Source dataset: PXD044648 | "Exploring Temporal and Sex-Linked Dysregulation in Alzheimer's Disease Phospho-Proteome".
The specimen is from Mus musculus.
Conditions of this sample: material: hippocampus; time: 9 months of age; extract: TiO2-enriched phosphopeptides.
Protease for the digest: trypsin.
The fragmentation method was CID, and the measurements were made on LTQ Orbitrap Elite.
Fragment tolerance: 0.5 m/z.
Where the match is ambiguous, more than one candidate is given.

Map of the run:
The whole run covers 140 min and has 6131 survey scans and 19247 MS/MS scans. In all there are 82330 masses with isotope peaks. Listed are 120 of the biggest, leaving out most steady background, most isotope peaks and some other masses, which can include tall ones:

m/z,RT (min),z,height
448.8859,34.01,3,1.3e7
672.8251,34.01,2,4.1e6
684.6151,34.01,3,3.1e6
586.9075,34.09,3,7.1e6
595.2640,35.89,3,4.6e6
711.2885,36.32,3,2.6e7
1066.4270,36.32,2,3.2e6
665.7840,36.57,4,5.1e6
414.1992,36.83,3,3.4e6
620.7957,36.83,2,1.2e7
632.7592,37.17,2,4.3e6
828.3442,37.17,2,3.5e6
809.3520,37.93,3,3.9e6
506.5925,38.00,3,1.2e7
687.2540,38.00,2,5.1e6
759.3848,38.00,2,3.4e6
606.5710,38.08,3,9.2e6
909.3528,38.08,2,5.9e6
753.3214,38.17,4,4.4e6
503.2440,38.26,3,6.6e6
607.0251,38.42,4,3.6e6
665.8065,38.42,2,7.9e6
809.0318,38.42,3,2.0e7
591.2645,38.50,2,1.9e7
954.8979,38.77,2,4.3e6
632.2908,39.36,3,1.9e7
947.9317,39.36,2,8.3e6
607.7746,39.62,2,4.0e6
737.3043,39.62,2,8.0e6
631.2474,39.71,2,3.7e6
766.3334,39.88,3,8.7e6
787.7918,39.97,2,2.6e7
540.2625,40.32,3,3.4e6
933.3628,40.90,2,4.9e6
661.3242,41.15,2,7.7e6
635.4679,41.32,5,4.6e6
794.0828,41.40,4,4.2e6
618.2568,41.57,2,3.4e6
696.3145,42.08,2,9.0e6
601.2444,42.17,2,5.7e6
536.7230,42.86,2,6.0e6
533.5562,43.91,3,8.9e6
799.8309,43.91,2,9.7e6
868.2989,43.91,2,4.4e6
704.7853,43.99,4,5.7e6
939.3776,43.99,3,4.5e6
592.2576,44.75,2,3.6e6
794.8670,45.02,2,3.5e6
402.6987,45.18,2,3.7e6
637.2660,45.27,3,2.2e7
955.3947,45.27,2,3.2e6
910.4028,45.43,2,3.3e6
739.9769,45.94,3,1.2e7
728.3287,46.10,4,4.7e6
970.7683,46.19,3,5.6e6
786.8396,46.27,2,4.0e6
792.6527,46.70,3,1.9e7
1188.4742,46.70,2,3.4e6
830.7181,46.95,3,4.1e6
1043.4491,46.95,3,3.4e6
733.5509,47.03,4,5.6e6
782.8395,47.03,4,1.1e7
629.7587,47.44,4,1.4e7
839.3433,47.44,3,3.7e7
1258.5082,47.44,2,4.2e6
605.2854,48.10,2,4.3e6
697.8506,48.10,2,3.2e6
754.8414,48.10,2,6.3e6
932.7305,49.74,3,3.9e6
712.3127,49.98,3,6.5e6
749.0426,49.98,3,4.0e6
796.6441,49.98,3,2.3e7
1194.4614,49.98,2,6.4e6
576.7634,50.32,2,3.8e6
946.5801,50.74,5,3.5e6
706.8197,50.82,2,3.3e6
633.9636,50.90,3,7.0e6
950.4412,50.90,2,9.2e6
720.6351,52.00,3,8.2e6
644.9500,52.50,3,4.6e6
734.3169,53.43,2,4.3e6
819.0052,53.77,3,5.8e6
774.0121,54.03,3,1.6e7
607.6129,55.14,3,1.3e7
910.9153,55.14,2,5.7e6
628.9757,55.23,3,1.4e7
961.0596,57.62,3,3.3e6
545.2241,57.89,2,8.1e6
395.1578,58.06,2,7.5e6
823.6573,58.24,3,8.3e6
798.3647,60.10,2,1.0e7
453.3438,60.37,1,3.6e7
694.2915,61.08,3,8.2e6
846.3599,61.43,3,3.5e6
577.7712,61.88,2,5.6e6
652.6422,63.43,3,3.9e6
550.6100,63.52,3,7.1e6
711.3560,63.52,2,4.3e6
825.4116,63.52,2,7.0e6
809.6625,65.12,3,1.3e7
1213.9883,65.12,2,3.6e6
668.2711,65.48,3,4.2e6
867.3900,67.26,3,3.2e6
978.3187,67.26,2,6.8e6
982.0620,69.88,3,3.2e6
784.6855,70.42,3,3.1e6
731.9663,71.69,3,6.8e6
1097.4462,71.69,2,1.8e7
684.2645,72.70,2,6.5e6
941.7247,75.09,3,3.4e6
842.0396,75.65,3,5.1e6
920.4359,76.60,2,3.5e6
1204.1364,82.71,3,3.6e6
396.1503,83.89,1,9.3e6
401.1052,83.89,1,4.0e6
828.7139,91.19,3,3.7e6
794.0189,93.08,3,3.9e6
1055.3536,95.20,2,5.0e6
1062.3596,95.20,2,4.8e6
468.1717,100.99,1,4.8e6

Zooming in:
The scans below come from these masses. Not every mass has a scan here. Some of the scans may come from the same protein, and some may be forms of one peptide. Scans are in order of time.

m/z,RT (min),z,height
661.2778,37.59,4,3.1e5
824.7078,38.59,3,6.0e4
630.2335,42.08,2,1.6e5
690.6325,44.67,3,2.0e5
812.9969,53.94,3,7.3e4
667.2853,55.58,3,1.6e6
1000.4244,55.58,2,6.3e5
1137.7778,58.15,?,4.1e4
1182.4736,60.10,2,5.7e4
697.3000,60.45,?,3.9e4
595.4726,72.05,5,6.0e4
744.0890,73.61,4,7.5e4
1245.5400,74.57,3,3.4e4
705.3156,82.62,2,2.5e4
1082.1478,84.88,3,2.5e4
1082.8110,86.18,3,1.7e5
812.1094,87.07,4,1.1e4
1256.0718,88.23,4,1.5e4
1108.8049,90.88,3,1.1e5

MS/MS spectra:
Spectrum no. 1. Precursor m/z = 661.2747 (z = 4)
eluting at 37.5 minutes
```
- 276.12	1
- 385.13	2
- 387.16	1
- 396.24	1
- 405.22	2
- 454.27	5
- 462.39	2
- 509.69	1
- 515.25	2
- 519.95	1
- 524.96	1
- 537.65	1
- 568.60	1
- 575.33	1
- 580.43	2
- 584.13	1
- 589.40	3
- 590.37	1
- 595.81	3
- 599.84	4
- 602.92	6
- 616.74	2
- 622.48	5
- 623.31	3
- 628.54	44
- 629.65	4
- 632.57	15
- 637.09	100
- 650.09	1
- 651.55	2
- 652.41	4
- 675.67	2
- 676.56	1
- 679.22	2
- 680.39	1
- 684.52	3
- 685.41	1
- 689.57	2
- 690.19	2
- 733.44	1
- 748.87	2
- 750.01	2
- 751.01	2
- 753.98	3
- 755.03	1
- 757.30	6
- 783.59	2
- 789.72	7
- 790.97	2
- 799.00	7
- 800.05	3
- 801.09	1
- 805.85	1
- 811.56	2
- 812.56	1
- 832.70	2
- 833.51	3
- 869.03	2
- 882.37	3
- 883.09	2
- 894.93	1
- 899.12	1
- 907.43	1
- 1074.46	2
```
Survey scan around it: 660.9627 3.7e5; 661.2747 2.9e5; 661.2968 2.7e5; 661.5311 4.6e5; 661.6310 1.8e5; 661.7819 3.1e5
Matches: no reliable match

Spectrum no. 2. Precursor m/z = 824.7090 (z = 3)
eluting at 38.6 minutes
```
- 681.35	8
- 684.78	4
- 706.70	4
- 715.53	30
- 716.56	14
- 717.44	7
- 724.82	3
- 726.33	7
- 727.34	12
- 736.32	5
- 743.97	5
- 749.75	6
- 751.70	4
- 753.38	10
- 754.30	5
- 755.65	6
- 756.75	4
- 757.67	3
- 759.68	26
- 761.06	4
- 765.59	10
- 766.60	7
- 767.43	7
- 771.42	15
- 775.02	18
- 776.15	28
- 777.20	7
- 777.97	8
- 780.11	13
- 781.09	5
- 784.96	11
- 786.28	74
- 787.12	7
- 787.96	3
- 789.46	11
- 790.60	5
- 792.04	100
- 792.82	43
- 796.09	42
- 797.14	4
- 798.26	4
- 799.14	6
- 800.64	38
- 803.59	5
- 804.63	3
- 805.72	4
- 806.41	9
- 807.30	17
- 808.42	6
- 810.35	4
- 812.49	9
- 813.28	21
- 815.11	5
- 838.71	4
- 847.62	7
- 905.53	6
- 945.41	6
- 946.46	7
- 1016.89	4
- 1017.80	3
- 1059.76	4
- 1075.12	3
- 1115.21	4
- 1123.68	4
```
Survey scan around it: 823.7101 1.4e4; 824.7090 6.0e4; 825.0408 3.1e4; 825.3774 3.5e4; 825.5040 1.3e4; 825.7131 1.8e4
Matches:
  KPERTS[+79.9663]PSPPTQT[+79.9663]PHQEAAPR	0.35
  KPERTS[+79.9663]PS[+79.9663]PPTQTPHQEAAPR	0.35
  KPERTS[+79.9663]PSPPT[+79.9663]QTPHQEAAPR	0.05
  anything else	0.25
From: Anion exchange protein 2 (Slc4a2, P13808), if the peptide is right
Ions assigned, assuming the first:
681.35 b6-H3PO4
792.04 p-H3PO4 3+
905.53 y8

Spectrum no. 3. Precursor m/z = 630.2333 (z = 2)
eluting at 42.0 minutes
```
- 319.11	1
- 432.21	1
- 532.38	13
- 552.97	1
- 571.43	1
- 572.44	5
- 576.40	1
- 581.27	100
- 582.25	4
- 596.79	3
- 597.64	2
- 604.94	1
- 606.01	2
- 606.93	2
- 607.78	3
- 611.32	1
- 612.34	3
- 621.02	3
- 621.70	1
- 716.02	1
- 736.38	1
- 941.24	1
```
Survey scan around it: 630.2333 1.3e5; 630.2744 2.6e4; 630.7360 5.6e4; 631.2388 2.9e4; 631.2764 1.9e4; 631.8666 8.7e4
Matches:
  S[+79.9663]RS[+79.9663]GS[+79.9663]IIGSR	0.25
  anything else	0.75
From: Serine/arginine-rich splicing factor 7 (Srsf7, Q8BL97), if the peptide is right
Ions assigned:
319.11 y3
432.21 y4
581.27 p-H3PO4 2+
941.24 b7

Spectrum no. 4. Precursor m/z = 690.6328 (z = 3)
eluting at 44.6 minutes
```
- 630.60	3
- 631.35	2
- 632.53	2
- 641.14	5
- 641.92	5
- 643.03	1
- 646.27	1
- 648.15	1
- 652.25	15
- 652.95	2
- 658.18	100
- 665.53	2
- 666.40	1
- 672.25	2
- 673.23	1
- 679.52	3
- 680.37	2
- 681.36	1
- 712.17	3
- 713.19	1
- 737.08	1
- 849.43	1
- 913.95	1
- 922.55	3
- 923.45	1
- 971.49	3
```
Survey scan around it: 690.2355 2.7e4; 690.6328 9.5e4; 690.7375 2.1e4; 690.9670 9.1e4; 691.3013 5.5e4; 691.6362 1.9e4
Matches:
  KPEIEDVGS[+79.9663]DEEEEEKK	0.50
  anything else	0.50
From: Heat shock protein HSP 90-alpha (Hsp90aa1, P07901), if the peptide is right
Ions assigned:
658.18 p-H3PO4 3+
712.17 b6
713.19 b6 isotope
922.55 y16-H3PO4 2+
971.49 y16 2+

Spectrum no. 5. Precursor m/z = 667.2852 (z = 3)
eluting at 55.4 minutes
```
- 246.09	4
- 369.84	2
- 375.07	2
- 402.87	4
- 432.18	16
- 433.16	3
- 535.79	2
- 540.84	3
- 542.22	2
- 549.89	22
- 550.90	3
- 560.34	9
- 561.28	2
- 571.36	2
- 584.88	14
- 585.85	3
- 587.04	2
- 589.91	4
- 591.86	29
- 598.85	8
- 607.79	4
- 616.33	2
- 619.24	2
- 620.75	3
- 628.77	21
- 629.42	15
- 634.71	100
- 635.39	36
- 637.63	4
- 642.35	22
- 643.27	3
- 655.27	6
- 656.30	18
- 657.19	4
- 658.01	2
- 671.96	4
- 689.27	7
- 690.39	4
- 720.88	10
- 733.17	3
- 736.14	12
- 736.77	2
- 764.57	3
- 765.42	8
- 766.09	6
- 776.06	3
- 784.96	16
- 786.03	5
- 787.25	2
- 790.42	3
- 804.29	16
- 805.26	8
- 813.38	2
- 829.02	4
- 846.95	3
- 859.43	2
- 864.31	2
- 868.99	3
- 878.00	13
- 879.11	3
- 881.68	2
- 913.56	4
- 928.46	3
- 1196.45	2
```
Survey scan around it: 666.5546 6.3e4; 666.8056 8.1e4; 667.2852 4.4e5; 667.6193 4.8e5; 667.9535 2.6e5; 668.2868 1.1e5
Matches:
  GSYLTHEAS[+79.9663]GLDEQGEAR	0.98
From: Cell adhesion molecule 4 (Cadm4, Q8R464)
Ions assigned:
246.09 y2
375.07 y3
432.18 y4
433.16 y4 isotope
549.89 b11-H3PO4 2+
560.34 y5
561.28 y5 isotope
571.36 y10 2+
598.85 b11 2+
634.71 p-H3PO4 3+
656.30 b12 2+
671.96 b13-H3PO4 2+
689.27 y6
690.39 y6 isotope
720.88 b13 2+
736.14 b14-H3PO4 2+
764.57 b15-H3PO4 2+
784.96 b14 2+
790.42 y14 2+
804.29 y7
805.26 y7 isotope
813.38 b15 2+
829.02 b16-H3PO4 2+
846.95 y15 2+
859.43 b8
864.31 b17-H3PO4 2+
878.00 b16 2+
1196.45 b11

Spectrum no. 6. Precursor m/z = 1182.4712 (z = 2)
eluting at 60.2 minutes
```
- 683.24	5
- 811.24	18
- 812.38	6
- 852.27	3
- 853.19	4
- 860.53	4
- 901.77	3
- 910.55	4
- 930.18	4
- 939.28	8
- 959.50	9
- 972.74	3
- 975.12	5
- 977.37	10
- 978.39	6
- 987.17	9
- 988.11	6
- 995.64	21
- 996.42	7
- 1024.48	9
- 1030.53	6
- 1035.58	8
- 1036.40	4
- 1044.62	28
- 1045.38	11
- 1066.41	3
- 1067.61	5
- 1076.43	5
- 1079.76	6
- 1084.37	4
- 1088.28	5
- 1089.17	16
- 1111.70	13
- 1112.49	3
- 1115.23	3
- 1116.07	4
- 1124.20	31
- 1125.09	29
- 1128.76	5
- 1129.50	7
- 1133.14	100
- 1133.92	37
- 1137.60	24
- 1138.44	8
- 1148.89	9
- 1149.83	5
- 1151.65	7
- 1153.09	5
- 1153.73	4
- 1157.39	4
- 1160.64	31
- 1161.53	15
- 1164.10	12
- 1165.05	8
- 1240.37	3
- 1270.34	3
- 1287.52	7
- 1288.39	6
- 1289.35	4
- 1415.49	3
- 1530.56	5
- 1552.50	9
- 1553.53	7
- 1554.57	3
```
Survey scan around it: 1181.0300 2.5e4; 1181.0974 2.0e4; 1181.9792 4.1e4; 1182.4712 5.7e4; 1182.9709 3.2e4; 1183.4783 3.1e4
Matches:
  FSDEGDSDSALDSVSPC[+57.0215]PSS[+79.9663]PK	0.35
  LHQDFHT[+79.9663]GERSYEC[+57.0215]STC[+57.0215]R at M+1	0.15
  FSDEGDSDSALDSVS[+79.9663]PC[+57.0215]PSSPK	0.15
  FSDEGDSDSALDSVSPC[+57.0215]PS[+79.9663]SPK	0.05
  anything else	0.30
From: Rho GTPase-activating protein 7 (Dlc1, Q9R0Z9), if the peptide is right
Ions assigned, assuming the first:
852.27 y7
853.19 b8
939.28 y8
1124.20 b11
1133.14 p-H3PO4 2+
1240.37 y11

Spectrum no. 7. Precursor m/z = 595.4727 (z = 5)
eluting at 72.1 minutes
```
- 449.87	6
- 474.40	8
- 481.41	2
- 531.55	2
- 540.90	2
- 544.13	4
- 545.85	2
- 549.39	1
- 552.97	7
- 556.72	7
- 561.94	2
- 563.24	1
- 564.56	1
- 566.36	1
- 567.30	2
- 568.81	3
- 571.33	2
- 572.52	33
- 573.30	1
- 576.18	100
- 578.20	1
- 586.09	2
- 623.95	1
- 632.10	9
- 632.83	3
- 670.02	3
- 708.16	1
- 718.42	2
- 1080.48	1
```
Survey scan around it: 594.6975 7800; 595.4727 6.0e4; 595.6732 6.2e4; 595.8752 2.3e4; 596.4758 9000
Matches:
  EVHDELEDLPS[+79.9663]PPPPLSPPPTTS[+79.9663]PHK	0.40
  EVHDELEDLPS[+79.9663]PPPPLS[+79.9663]PPPTTSPHK	0.35
  EVHDELEDLPS[+79.9663]PPPPLSPPPT[+79.9663]TSPHK	0.05
  anything else	0.20
From: Gephyrin (Gphn, Q8BUV3), if the peptide is right
Ions assigned, assuming the first:
540.90 b9 2+
544.13 y15 3+
572.52 y11-H3PO4 2+
576.18 p-H3PO4 5+
632.10 y17 3+ or y5-NH3

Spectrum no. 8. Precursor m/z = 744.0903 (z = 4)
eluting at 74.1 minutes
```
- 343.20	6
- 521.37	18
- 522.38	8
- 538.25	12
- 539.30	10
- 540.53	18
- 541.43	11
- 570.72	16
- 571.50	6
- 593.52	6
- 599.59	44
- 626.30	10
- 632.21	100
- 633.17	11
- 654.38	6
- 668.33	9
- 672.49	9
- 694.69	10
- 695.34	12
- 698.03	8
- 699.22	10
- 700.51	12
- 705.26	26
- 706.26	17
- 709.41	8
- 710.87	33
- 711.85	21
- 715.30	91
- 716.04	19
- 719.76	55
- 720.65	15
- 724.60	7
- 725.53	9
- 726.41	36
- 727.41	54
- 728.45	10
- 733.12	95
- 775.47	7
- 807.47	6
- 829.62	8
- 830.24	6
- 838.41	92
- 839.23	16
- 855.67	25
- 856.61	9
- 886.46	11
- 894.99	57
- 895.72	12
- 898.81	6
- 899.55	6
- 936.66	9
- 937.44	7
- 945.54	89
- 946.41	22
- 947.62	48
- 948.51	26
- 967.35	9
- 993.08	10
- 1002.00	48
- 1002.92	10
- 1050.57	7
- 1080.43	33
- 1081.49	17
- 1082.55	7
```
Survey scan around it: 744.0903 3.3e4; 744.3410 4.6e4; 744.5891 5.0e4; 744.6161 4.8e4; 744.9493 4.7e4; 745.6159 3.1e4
Matches:
  EVHDELEDLPS[+79.9663]PPPPLSPPPTTS[+79.9663]PHK	0.55
  EVHDELEDLPS[+79.9663]PPPPLSPPPTT[+79.9663]SPHK	0.05
  EVHDELEDLPS[+79.9663]PPPPLSPPPT[+79.9663]TSPHK	0.05
  anything else	0.35
From: Gephyrin (Gphn, Q8BUV3), if the peptide is right
Ions assigned, assuming the first:
521.37 y9 2+
599.59 y16 3+ or y17-H3PO4 3+
632.21 y17 3+ or y5-NH3
672.49 b12-H3PO4 2+
695.34 a6
705.26 b6-H2O
719.76 p-H3PO4 4+
830.24 y7-NH3
947.62 y17 2+
967.35 b8
1080.43 b9
1081.49 b9 isotope

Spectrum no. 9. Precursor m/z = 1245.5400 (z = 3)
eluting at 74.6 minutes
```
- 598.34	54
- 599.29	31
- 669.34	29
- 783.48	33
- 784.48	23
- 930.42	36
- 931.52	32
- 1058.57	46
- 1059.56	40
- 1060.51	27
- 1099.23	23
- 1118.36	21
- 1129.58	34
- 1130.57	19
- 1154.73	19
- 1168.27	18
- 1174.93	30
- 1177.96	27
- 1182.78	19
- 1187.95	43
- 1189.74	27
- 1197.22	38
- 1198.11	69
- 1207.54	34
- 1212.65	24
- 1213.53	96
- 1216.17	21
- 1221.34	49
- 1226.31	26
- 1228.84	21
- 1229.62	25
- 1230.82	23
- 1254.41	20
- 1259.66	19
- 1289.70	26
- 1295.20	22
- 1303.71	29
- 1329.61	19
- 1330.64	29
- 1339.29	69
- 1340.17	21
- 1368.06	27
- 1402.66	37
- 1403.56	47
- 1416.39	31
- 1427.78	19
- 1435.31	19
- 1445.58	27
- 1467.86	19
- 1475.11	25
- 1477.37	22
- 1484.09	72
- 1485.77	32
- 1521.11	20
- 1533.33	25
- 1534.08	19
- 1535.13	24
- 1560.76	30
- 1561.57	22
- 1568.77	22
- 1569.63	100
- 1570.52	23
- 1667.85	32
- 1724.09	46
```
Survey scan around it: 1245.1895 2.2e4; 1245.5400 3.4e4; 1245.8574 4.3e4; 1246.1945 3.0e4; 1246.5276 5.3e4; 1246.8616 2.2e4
Matches: unknown

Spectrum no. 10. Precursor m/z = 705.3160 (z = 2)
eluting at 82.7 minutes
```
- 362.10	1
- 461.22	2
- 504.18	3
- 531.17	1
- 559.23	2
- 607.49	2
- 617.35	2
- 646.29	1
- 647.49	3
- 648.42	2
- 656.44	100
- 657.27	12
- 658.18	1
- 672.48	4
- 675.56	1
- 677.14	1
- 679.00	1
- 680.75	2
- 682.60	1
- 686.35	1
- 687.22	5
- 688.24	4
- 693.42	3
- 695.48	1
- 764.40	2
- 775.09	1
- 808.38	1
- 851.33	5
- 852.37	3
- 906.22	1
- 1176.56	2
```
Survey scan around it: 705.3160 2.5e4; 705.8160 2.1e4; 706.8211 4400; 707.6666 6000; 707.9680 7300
Matches:
  YS[+79.9663]EVSFLELDK	0.98
From: Nuclear receptor-binding protein 2 (Nrbp2, Q91V36)
Ions assigned:
362.10 b3-H3PO4
461.22 b4-H3PO4
504.18 y4
656.44 p-H3PO4 2+
764.40 y6
808.38 b7-H3PO4
851.33 y7
852.37 y7 isotope

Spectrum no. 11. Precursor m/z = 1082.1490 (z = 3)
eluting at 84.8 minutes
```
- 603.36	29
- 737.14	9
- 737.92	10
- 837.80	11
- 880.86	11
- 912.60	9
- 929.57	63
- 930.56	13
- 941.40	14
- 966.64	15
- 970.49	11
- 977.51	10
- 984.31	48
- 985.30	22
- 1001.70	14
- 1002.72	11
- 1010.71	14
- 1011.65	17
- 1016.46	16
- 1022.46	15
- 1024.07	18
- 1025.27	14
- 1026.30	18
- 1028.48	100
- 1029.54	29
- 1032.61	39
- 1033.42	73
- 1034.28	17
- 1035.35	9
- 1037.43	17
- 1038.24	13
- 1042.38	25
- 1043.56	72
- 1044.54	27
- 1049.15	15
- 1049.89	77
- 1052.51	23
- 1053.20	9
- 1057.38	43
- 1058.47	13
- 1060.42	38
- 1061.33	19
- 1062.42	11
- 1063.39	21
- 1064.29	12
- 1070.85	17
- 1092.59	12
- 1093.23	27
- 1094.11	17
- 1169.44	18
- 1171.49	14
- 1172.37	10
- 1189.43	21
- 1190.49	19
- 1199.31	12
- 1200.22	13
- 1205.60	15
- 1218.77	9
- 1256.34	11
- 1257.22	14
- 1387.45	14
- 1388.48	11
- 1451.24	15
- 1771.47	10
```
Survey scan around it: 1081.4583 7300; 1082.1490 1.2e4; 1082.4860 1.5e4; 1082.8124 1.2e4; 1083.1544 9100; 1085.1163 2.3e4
Matches:
  DTSSNDINGGVEPTPSTVS[+79.9663]TPS[+79.9663]PSADLLGLR	0.45
  DTSSNDINGGVEPTPSTVST[+79.9663]PS[+79.9663]PSADLLGLR	0.25
  DTSSNDINGGVEPTPSTVS[+79.9663]TPSPS[+79.9663]ADLLGLR	0.05
  anything else	0.25
From: AP-2 complex subunit alpha-1 (Ap2a1, P17426), if the peptide is right
Ions assigned, assuming the first:
603.36 y11 2+ or b6-NH3
837.80 y15 2+
880.86 y16 2+
929.57 y17 2+
941.40 y9
1010.71 y10-H3PO4
1011.65 b20-H2O 2+
1028.48 y19 2+
1042.38 b11-H2O
1049.89 p-H3PO4 3+
1060.42 b11
1061.33 b11 isotope
1093.23 y20 2+
1171.49 b12-H2O or y22 2+
1189.43 b12
1190.49 b12 isotope
1205.60 y11
1387.45 b14
1388.48 b14 isotope

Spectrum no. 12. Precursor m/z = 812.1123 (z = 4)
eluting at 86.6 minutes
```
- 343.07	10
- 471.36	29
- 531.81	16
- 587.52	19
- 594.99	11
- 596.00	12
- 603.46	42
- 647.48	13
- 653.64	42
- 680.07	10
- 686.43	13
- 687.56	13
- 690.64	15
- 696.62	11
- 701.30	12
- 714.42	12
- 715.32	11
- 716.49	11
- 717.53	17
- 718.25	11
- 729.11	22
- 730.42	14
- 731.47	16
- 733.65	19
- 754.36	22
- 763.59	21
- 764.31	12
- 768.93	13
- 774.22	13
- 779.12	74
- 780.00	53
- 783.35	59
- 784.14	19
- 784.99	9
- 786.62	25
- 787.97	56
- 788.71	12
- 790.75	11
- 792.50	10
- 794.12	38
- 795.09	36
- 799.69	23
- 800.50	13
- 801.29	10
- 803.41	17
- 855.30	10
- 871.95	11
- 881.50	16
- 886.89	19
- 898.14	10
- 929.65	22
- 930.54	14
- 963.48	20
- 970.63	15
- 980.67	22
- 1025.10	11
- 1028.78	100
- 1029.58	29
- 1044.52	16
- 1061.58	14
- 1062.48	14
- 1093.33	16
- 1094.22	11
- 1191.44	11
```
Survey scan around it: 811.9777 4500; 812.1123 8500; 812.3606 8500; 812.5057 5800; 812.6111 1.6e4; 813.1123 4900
Matches:
  DTSSNDIN[+0.9840]GGVEPTPSTVST[+79.9663]PS[+79.9663]PSADLLGLR	0.35
  anything else	0.65
From: AP-2 complex subunit alpha-1 (Ap2a1, P17426), if the peptide is right
Ions assigned:
603.46 y11 2+
686.43 y6
787.97 p-H3PO4 4+
886.89 b18 2+
929.65 y17 2+
1028.78 y19 2+
1061.58 b11
1093.33 y20 2+

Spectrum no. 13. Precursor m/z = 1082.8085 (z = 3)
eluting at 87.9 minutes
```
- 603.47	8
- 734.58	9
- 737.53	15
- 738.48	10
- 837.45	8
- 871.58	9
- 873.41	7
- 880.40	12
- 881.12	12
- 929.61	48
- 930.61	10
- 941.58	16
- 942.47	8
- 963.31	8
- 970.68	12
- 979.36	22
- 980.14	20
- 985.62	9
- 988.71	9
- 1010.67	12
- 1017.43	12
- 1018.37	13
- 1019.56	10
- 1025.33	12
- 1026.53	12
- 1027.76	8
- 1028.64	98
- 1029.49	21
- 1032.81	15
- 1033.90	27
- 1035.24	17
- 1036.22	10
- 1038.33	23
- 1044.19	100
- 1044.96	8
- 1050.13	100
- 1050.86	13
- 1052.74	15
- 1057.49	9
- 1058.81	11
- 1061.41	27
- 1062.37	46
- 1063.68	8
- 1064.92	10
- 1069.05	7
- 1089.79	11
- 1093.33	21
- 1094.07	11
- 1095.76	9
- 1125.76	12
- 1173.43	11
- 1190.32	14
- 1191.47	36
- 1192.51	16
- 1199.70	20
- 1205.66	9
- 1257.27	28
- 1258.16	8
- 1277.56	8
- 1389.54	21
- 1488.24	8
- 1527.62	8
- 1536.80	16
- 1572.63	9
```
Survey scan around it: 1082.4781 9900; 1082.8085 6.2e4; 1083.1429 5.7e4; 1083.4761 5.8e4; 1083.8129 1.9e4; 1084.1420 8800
Matches:
  DTSSNDIN[+0.9840]GGVEPTPSTVS[+79.9663]TPS[+79.9663]PSADLLGLR at M+1	0.75
  DTSSN[+0.9840]DINGGVEPTPSTVS[+79.9663]TPS[+79.9663]PSADLLGLR at M+1	0.15
From: AP-2 complex subunit alpha-1 (Ap2a1, P17426)
Ions assigned, assuming the first:
603.47 y11 2+
737.53 y13 2+
837.45 y15 2+ or b17 2+
881.12 y16 2+
929.61 y17 2+
941.58 y9
942.47 y9 isotope
970.68 b19 2+
1010.67 y10-H3PO4
1028.64 y19 2+
1044.19 y20-H3PO4 2+
1050.13 p-H3PO4 3+
1061.41 b11
1093.33 y20 2+ or y21-H3PO4 2+
1173.43 b12-NH3
1190.32 b12
1199.70 y23 2+
1205.66 y11
1257.27 y24 2+
1572.63 y14 or b16

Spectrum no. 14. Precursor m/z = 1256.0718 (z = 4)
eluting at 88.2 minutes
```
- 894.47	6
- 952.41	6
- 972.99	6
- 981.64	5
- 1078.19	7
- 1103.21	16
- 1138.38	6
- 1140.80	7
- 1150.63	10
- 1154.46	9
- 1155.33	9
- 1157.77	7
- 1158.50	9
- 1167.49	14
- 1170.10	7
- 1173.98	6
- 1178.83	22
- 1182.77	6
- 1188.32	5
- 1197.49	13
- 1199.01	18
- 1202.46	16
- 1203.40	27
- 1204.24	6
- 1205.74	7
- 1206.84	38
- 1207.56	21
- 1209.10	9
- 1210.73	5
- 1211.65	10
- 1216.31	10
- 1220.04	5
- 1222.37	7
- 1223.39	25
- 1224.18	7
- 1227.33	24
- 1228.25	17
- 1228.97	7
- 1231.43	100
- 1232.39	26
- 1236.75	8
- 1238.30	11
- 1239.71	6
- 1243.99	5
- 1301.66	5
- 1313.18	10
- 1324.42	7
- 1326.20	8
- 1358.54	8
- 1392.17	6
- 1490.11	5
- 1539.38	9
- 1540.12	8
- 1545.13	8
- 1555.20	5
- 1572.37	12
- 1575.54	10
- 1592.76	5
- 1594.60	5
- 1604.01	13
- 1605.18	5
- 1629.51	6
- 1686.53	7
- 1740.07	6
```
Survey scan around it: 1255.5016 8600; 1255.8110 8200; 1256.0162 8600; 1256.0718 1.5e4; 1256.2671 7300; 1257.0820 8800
Matches: none found

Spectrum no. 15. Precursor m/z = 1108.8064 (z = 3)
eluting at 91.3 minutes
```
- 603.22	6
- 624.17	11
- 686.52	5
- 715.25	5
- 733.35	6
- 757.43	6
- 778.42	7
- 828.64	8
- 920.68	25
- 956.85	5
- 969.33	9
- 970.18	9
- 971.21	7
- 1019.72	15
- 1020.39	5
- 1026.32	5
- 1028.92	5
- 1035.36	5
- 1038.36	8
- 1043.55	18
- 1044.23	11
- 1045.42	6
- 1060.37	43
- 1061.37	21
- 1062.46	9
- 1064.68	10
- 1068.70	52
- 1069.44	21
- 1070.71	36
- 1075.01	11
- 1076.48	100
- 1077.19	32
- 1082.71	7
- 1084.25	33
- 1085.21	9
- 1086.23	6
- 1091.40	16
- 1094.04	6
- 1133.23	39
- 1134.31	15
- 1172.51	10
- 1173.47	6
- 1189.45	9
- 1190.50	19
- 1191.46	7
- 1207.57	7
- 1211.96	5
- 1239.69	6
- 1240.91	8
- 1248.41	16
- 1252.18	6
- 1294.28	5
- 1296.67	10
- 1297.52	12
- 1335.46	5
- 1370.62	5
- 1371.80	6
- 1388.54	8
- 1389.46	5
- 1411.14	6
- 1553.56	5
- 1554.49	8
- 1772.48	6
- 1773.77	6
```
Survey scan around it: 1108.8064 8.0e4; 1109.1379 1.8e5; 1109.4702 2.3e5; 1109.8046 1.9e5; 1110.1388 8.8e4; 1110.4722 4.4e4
Matches:
  DTSSNDINGGVEPTPSTVS[+79.9663]T[+79.9663]PS[+79.9663]PSADLLGLR	0.20
  DTSSNDINGGVEPTPST[+79.9663]VST[+79.9663]PS[+79.9663]PSADLLGLR	0.10
  DTSSNDINGGVEPTPS[+79.9663]TVST[+79.9663]PS[+79.9663]PSADLLGLR	0.05
  DTSSNDINGGVEPTPST[+79.9663]VS[+79.9663]TPS[+79.9663]PSADLLGLR	0.05
  anything else	0.60
From: AP-2 complex subunit alpha-1 (Ap2a1, P17426), if the peptide is right
Ions assigned, assuming the first:
686.52 y6
715.25 b7-H2O
733.35 b7
757.43 y7
969.33 y17 2+
970.18 b19 2+
1019.72 y19-H3PO4 2+ or y18 2+
1043.55 b11-NH3
1060.37 b11 or b20 2+
1068.70 y19 2+
1076.48 p-H3PO4 3+
1084.25 y20-H3PO4 2+
1091.40 y10-NH3
1133.23 y20 2+
1172.51 b12-NH3
1173.47 b12-NH3 isotope
1189.45 b12
1190.50 y23-H3PO4 2+
1239.69 y23 2+
1240.91 b23 2+
1296.67 y24 2+
1370.62 b14-NH3
1553.56 y13

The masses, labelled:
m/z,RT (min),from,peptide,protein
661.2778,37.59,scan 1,not assigned,-
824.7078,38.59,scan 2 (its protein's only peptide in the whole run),KPERTS[+79.9663]PSPPTQT[+79.9663]PHQEAAPR (only a guess),"Slc4a2, if the peptide is right (rests on one peptide)"
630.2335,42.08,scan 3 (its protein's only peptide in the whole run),S[+79.9663]RS[+79.9663]GS[+79.9663]IIGSR (only a guess),"Srsf7, if the peptide is right (rests on one peptide)"
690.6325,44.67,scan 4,KPEIEDVGS[+79.9663]DEEEEEKK (only a guess),"Hsp90aa1, if the peptide is right"
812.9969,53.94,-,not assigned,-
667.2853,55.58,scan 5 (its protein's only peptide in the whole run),GSYLTHEAS[+79.9663]GLDEQGEAR,Cadm4 (rests on one peptide)
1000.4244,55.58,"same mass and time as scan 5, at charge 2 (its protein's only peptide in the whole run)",GSYLTHEAS[+79.9663]GLDEQGEAR,Cadm4 (rests on one peptide)
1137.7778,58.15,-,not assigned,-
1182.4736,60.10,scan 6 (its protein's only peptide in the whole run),FSDEGDSDSALDSVSPC[+57.0215]PSS[+79.9663]PK (only a guess),"Dlc1, if the peptide is right (rests on one peptide)"
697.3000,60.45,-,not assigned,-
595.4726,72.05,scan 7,EVHDELEDLPS[+79.9663]PPPPLSPPPTTS[+79.9663]PHK (only a guess),"Gphn, if the peptide is right"
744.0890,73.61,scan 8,EVHDELEDLPS[+79.9663]PPPPLSPPPTTS[+79.9663]PHK (uncertain),"Gphn, if the peptide is right"
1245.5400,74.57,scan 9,not assigned,-
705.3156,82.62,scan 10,YS[+79.9663]EVSFLELDK,Nrbp2
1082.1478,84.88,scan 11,DTSSNDINGGVEPTPSTVS[+79.9663]TPS[+79.9663]PSADLLGLR (only a guess),"Ap2a1, if the peptide is right"
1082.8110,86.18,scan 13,DTSSNDIN[+0.9840]GGVEPTPSTVS[+79.9663]TPS[+79.9663]PSADLLGLR at M+1 (uncertain),Ap2a1
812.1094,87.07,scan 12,DTSSNDIN[+0.9840]GGVEPTPSTVST[+79.9663]PS[+79.9663]PSADLLGLR (only a guess),"Ap2a1, if the peptide is right"
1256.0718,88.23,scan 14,not assigned,-
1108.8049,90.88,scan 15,DTSSNDINGGVEPTPSTVS[+79.9663]T[+79.9663]PS[+79.9663]PSADLLGLR (only a guess),"Ap2a1, if the peptide is right"